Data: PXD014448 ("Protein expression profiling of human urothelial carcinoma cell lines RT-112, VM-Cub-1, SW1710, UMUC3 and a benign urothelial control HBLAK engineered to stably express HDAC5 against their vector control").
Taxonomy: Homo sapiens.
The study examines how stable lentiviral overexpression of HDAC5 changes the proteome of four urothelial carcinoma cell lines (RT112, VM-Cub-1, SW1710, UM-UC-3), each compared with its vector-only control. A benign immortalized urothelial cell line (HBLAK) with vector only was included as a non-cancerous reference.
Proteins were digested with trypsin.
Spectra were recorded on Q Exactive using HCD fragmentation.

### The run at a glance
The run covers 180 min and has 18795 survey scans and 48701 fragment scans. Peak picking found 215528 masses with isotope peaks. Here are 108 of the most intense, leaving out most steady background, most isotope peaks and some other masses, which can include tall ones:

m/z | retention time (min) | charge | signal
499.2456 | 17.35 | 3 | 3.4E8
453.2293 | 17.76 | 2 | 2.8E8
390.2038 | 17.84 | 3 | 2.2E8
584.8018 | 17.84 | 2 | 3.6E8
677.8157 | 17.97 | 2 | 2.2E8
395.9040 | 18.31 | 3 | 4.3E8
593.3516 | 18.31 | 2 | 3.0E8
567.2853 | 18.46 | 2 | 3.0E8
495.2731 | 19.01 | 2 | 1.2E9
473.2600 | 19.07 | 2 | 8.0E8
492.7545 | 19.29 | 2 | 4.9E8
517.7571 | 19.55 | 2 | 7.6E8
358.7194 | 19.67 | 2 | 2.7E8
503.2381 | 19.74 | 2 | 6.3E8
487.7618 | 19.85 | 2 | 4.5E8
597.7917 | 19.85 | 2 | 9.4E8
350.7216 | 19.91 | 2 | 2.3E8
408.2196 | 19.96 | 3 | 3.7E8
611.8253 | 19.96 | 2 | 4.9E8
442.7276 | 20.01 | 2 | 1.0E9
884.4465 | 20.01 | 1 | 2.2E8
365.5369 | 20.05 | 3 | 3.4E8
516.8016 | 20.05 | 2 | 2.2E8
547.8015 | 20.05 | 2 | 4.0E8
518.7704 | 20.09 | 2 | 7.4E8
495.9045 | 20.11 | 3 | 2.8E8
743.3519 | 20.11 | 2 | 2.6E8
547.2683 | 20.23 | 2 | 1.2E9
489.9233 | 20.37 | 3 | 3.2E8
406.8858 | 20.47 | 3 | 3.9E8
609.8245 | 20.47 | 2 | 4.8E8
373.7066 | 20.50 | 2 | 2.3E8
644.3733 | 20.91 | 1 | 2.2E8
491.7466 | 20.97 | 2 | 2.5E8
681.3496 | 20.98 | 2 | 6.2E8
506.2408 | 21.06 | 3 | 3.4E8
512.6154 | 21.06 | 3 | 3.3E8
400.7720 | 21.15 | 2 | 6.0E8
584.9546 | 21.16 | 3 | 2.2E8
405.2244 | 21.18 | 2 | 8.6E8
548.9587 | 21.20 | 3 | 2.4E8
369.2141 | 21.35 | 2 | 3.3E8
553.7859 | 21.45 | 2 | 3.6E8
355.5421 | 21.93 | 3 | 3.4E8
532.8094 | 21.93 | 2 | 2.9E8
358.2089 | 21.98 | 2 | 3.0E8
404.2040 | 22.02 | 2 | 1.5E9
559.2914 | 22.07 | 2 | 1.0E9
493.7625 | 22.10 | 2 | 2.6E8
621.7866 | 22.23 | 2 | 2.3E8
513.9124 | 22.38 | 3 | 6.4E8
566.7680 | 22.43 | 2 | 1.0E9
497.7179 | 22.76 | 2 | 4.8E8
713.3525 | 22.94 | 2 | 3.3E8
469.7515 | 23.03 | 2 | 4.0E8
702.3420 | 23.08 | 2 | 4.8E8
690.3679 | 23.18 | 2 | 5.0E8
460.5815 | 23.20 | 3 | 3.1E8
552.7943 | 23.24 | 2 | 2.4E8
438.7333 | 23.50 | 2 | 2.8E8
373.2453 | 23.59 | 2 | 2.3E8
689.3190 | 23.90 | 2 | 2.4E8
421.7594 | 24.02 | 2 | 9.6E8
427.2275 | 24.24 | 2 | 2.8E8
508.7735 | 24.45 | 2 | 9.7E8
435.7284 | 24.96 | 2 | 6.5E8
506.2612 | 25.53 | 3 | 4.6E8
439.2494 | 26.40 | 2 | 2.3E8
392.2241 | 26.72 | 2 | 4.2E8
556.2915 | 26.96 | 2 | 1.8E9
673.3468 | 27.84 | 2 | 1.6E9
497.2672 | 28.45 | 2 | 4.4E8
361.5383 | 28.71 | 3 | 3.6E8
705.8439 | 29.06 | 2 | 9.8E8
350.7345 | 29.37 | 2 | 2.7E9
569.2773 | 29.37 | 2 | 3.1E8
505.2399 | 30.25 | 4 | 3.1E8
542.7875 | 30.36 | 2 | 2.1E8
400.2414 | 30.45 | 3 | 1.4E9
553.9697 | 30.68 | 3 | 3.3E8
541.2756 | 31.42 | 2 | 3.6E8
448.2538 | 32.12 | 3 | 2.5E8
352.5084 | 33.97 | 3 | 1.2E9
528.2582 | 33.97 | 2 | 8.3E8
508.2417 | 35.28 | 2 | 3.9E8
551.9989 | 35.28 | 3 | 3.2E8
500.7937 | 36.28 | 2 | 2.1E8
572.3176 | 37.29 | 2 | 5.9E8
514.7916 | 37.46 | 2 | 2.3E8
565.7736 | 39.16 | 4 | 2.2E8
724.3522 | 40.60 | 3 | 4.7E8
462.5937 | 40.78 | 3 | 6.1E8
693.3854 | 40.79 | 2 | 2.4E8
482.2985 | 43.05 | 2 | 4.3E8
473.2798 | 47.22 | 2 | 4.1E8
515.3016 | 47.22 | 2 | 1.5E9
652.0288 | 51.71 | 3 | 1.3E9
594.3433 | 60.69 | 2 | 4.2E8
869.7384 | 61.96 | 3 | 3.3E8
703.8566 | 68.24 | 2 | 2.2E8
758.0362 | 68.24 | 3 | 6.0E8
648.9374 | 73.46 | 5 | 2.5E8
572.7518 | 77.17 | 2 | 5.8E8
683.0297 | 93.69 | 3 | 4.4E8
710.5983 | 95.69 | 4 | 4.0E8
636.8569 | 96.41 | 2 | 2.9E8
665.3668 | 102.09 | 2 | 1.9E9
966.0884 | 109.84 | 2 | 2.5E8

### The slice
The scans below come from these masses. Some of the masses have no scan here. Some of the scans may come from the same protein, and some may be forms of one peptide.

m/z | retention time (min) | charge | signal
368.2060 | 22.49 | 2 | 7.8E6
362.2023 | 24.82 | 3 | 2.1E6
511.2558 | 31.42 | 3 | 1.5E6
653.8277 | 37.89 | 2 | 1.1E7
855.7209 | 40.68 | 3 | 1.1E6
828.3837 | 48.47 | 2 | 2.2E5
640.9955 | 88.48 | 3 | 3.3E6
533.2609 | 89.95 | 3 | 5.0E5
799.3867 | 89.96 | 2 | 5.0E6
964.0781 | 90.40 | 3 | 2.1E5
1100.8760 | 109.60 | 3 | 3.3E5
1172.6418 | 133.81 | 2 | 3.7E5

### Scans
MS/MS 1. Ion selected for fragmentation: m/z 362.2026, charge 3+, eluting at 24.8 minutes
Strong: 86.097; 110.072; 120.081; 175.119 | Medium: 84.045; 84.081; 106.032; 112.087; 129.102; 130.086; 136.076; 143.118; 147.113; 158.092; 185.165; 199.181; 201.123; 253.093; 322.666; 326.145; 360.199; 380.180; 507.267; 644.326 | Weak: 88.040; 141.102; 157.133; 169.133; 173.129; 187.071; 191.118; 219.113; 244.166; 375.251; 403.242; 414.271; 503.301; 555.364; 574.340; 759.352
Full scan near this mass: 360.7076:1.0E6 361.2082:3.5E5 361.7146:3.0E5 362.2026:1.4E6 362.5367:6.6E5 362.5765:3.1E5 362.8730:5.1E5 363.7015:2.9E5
Likeliest peptide: VLLDHFANR (confidence 0.99)
Source protein: Neurogenic locus notch homolog protein 1 (NOTCH1, P46531)
Matched peaks: Imm-L/I (86.097), Imm-D (88.040), Imm-H (110.072), Imm-R-NH3 (112.087), Imm-F (120.081), y(1)-NH3 (158.092), y(1) (175.119), a(2) (185.165), FA-CO internal (191.118), FA internal (219.113), DH internal (253.093), y(5)++ (322.666), y(3) (360.199), y(6)++ (380.180), y(4) (507.267), y(5) (644.326), y(6) (759.352)

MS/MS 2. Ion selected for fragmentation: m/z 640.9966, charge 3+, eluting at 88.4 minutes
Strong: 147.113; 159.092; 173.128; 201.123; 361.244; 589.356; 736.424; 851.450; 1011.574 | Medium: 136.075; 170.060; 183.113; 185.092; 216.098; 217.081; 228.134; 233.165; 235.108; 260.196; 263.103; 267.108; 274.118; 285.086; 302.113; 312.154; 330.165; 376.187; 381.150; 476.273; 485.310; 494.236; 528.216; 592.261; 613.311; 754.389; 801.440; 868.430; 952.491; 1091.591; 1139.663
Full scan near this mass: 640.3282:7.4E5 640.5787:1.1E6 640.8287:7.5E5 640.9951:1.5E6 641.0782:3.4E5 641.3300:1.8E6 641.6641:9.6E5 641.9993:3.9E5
Likeliest peptide: LNEHFLNTTDFLDTIK (confidence 0.99)
Source protein: Isocitrate dehydrogenase [NADP], mitochondrial (IDH2, P48735)
Matched peaks: y(1) (147.113), b(2) (228.134), y(2) (260.196), LDT-H2O internal (312.154), LDT internal (330.165), y(3) (361.244), DFL internal (376.187), NEH internal (381.150), y(4) (476.273), b(4) (494.236), y(5) (589.356), y(6) (736.424), b(6) (754.389), y(7) (851.450), b(7) (868.430), y(8) (952.491)

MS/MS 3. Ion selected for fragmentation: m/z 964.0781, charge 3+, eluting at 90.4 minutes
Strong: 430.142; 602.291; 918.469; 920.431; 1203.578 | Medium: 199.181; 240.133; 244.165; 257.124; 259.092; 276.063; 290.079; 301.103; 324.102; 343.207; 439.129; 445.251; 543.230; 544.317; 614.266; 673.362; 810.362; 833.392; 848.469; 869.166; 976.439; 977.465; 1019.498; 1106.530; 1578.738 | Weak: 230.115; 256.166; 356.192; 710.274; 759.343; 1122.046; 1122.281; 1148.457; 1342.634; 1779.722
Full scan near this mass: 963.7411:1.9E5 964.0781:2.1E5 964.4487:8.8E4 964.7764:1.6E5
Likeliest peptide: C(cam)EC(cam)PSGWTGLYC(cam)DVPSVSC(cam)EVAAQR via the M+2 peak (confidence 0.90)
Source protein: Neurogenic locus notch homolog protein 1 (NOTCH1, P46531)
Matched peaks: C(cam)D internal (276.063), b(2) (290.079), YC(cam) internal (324.102), YC(cam)D internal (439.129), y(4) (445.251), y(5) (544.317), y(11)++ (602.291), y(6) (673.362), y(7) (833.392), y(8) (920.431), y(9) (1019.498), y(10) (1106.530), b(10) (1148.457), y(11) (1203.578)

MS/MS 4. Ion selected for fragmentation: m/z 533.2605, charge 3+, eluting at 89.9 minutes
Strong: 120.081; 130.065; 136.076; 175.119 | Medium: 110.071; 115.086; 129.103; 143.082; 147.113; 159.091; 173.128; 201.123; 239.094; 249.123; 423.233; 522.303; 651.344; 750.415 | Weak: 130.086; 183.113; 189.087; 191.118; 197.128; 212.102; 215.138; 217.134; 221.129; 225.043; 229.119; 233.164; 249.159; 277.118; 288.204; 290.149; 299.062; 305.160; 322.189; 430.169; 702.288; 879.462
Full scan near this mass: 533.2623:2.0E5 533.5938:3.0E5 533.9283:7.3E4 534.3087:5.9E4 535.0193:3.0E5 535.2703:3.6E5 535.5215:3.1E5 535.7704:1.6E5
Likeliest peptide: AAFENWEVEVTFR (confidence 0.99)
Source protein: Protein ERGIC-53 (LMAN1, P49257)
Matched peaks: a(2) (115.086), Imm-F (120.081), b(2) (143.082), Imm-W (159.091), VT-CO internal (173.128), y(1) (175.119), VT-H2O internal (183.113), VT internal (201.123), TF-CO internal (221.129), EV internal (229.119), TF internal (249.123), FE internal (277.118), b(3) (290.149), y(2)-NH3 (305.160), y(2) (322.189), y(3) (423.233), ENW internal (430.169), y(4) (522.303), y(5) (651.344), b(6)-NH3 (702.288), y(6) (750.415), y(7) (879.462)

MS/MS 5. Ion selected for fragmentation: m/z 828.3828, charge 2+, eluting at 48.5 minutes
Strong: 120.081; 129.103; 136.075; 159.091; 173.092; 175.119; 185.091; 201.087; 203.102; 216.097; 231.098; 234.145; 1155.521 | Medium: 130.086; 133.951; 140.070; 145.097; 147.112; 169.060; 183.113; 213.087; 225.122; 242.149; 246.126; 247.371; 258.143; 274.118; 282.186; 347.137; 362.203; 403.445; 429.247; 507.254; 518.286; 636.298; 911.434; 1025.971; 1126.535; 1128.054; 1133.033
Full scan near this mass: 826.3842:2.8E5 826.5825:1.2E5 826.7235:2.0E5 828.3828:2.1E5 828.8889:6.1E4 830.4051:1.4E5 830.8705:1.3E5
Likeliest peptide: TASQLDEFQEC(cam)LSK (confidence 0.99)
Source protein: E3 ubiquitin-protein ligase COP1 (COP1, Q8NHY2)
Matched peaks: Imm-F (120.081), y(1)-H2O (129.103), y(1)-NH3 (130.086), a(2) (145.097), y(1) (147.112), b(2) (173.092), y(2) (234.145), y(4) (507.254), y(5) (636.298), y(7) (911.434), y(9) (1155.521)

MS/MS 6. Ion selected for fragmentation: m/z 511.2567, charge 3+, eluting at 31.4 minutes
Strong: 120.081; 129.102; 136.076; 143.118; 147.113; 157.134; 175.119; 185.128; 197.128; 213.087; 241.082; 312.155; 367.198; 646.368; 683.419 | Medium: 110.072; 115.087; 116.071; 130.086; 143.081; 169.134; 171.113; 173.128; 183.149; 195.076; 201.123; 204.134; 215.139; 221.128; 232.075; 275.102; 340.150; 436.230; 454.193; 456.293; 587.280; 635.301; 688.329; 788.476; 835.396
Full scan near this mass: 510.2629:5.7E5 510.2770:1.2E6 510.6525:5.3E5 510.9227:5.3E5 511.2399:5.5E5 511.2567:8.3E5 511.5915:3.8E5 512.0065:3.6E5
Likeliest peptide: QDRDLEEPINFR (confidence 0.90)
Source protein: Interleukin-1 receptor accessory protein (IL1RAP, Q9NPH3)
Matched peaks: Imm-F (120.081), y(1) (175.119), y(3) (436.230), y(5) (646.368)

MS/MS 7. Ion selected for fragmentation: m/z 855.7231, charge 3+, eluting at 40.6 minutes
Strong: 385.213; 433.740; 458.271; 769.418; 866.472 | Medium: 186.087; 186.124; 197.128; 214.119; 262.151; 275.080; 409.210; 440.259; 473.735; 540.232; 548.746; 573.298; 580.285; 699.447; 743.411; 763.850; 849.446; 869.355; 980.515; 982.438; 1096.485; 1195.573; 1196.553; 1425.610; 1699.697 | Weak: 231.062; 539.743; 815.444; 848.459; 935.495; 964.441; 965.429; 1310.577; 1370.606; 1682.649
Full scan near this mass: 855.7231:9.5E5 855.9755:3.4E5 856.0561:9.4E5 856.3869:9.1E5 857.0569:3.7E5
Likeliest peptide: GTQGVHC(cam)EINVDDC(cam)NPPVDPVSR (confidence 0.99)
Source protein: Neurogenic locus notch homolog protein 1 (NOTCH1, P46531)
Matched peaks: QG internal (186.087), NV-CO internal (186.124), PV internal (197.128), NV internal (214.119), DD internal (231.062), y(2) (262.151), C(cam)N internal (275.080), y(7)++ (385.213), PPVD internal (409.210), y(8)++ (433.740), y(4)-H2O (440.259), y(4) (458.271), b(10)-H2O++ (539.743), b(10)-NH3++ (540.232), b(10)++ (548.746), y(5) (573.298), b(6) (580.285), y(7) (769.418), y(8)-H2O (848.459), y(8)-NH3 (849.446), y(8) (866.472), b(8) (869.355), y(9) (980.515), b(9) (982.438), b(10) (1096.485), b(12) (1310.577), y(12) (1370.606), b(13) (1425.610), b(15)-NH3 (1682.649)

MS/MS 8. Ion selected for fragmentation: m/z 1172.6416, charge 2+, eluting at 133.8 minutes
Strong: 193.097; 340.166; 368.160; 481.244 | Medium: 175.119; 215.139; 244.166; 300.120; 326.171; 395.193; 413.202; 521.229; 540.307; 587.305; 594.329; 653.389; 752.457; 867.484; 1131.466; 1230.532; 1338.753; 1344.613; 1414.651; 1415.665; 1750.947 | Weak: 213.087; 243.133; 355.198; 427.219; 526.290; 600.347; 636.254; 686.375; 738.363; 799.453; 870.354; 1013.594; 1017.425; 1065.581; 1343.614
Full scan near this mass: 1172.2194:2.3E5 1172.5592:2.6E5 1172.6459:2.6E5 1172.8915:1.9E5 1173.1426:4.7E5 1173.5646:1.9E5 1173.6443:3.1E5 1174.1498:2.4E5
Likeliest peptide: (cam)-YFILPDSLPLDTLLVDVEPK (confidence 0.40)
Source protein: Small nuclear ribonucleoprotein Sm D1 (SNRPD1, P62314), if the peptide is right
Matched peaks: a(1) (193.097), PD internal (213.087), TL internal (215.139), y(2) (244.166), PDS internal (300.120), LPD internal (326.171), a(2) (340.166), y(3)-H2O (355.198), b(2) (368.160), LPDS internal (413.202), PLDT internal (427.219), b(3) (481.244), PLDTL internal (540.307), y(5) (587.305), b(4) (594.329), PLDTLL internal (653.389), y(6) (686.375), y(7) (799.453), y(9) (1013.594), y(12) (1338.753), y(16) (1750.947)

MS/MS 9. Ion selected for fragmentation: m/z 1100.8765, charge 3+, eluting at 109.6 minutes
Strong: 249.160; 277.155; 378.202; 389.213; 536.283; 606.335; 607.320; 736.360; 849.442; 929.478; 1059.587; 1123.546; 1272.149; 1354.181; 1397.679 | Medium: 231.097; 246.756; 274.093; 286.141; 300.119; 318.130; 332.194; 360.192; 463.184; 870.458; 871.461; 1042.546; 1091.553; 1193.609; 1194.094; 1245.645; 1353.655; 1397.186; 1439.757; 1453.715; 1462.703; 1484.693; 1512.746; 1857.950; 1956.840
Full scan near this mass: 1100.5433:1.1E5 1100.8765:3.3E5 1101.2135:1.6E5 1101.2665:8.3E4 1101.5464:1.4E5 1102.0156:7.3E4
Likeliest peptide: YLTESYGTGQDIDDRIVEAN(deam)PLLEAFGNAK (confidence 0.85)
Source protein: Unconventional myosin-VI (MYO6, Q9UM54)
Matched peaks: TE internal (231.097), a(2) (249.160), b(2) (277.155), TES-H2O internal (300.119), TES internal (318.130), y(3) (332.194), b(3)-H2O (360.192), b(3) (378.202), y(4) (389.213), y(5) (536.283), y(6) (607.320), y(7) (736.360), y(8) (849.442), y(17)++ (929.478), y(10)-NH3 (1042.546), y(10) (1059.587), y(22)++ (1193.609), y(12) (1245.645), y(25)++ (1354.181), y(26)++ (1397.679), y(27)-NH3++ (1453.715), y(28)++ (1512.746), y(17) (1857.950)

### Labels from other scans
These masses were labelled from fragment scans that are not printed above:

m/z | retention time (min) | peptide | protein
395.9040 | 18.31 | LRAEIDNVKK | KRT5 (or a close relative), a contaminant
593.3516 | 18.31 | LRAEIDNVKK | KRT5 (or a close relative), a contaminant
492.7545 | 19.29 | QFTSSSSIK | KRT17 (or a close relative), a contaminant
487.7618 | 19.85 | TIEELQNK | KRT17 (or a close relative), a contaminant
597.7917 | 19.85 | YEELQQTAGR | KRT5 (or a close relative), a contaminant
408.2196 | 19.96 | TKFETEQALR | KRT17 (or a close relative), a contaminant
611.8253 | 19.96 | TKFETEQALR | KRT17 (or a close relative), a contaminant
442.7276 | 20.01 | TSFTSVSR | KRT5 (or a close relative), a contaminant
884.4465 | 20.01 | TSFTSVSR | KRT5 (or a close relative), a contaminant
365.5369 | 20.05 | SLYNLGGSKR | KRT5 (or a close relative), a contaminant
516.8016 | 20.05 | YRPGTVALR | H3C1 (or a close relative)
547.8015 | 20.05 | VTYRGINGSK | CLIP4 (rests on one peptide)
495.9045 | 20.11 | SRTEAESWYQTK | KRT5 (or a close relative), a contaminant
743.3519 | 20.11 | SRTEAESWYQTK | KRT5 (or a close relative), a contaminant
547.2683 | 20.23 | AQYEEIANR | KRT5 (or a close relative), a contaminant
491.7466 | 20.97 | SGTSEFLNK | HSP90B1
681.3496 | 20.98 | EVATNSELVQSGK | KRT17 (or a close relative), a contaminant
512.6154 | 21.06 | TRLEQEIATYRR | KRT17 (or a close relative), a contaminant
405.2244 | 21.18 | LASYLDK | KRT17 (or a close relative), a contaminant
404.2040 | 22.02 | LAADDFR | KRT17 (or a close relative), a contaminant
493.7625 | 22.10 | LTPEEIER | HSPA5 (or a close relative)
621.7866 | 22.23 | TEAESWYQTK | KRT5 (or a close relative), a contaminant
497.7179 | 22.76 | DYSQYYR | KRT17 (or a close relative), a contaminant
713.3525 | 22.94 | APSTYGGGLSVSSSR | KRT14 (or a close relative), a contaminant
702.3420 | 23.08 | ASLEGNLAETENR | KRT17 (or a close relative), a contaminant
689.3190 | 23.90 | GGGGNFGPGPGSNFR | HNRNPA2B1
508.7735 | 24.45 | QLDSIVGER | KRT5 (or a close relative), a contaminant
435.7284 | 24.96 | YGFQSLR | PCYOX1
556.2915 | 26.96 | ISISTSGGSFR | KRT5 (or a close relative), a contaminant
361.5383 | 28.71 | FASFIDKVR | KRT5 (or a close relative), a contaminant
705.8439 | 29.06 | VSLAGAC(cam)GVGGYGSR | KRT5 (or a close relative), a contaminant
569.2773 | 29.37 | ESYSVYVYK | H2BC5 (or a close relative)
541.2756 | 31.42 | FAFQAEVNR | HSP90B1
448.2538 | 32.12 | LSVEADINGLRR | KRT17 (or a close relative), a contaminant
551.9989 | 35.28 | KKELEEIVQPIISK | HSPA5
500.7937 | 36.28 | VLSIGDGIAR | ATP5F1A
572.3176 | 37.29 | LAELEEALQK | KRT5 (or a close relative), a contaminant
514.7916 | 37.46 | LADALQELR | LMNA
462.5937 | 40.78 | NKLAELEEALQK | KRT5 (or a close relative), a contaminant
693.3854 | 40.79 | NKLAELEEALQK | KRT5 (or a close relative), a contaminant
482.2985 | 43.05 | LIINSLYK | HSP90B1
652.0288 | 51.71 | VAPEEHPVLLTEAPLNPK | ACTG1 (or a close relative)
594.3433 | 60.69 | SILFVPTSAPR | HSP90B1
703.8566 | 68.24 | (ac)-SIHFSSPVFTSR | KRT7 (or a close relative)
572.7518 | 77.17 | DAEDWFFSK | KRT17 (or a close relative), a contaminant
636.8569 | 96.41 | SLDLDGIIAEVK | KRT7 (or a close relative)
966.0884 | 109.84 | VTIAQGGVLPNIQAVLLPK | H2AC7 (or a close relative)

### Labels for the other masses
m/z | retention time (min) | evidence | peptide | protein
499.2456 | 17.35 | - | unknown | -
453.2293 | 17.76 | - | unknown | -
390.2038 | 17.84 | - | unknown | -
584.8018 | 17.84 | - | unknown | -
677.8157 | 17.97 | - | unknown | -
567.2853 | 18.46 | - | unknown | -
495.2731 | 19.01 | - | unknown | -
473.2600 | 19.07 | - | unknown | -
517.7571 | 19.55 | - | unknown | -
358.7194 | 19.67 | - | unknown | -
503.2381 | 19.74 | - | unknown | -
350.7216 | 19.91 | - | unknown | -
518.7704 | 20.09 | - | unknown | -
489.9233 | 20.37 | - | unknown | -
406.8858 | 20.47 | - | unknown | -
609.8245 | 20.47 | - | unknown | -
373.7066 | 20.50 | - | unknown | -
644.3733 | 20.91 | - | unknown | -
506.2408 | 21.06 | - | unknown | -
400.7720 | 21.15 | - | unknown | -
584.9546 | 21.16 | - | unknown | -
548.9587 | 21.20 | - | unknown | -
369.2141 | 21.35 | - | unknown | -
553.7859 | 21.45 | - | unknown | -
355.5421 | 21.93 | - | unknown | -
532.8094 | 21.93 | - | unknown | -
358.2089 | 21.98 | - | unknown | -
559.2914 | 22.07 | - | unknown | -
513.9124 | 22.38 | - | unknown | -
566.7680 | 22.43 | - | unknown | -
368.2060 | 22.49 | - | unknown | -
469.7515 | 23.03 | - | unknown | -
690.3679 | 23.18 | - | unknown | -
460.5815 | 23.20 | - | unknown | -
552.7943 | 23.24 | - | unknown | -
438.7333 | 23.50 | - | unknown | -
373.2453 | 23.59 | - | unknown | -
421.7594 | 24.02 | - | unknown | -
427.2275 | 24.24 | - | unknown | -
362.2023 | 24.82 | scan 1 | VLLDHFANR | NOTCH1
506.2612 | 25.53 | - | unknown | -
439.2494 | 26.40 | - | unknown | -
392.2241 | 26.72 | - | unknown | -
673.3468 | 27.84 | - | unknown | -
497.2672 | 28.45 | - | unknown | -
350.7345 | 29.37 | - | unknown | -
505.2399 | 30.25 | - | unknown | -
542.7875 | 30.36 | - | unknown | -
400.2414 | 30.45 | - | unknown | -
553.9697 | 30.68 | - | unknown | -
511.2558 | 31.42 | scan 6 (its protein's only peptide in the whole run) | QDRDLEEPINFR | IL1RAP (rests on one peptide)
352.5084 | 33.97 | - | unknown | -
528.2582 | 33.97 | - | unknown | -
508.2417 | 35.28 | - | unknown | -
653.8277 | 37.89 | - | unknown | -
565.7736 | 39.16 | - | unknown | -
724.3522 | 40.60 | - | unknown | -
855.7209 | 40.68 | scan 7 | GTQGVHC(cam)EINVDDC(cam)NPPVDPVSR | NOTCH1
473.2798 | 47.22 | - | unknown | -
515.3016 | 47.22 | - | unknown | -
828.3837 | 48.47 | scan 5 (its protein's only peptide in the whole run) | TASQLDEFQEC(cam)LSK | COP1 (rests on one peptide)
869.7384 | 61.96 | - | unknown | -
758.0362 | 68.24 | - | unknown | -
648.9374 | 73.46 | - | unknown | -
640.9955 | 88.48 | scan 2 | LNEHFLNTTDFLDTIK | IDH2
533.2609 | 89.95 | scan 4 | AAFENWEVEVTFR | LMAN1
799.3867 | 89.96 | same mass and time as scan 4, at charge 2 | AAFENWEVEVTFR | LMAN1
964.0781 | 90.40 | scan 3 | C(cam)EC(cam)PSGWTGLYC(cam)DVPSVSC(cam)EVAAQR via the M+2 peak | NOTCH1
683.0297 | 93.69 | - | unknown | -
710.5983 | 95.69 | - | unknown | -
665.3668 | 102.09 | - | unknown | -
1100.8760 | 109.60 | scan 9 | YLTESYGTGQDIDDRIVEAN(deam)PLLEAFGNAK | MYO6
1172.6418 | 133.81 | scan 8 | (cam)-YFILPDSLPLDTLLVDVEPK (only a guess) | SNRPD1, if the peptide is right

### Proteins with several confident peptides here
- Scans 1, 3 and 7: 3 peptides of Neurogenic locus notch homolog protein 1 (NOTCH1, P46531). These scans cover residues 1083-1107, 1212-1234 and 2079-2087 of its 2555 residues.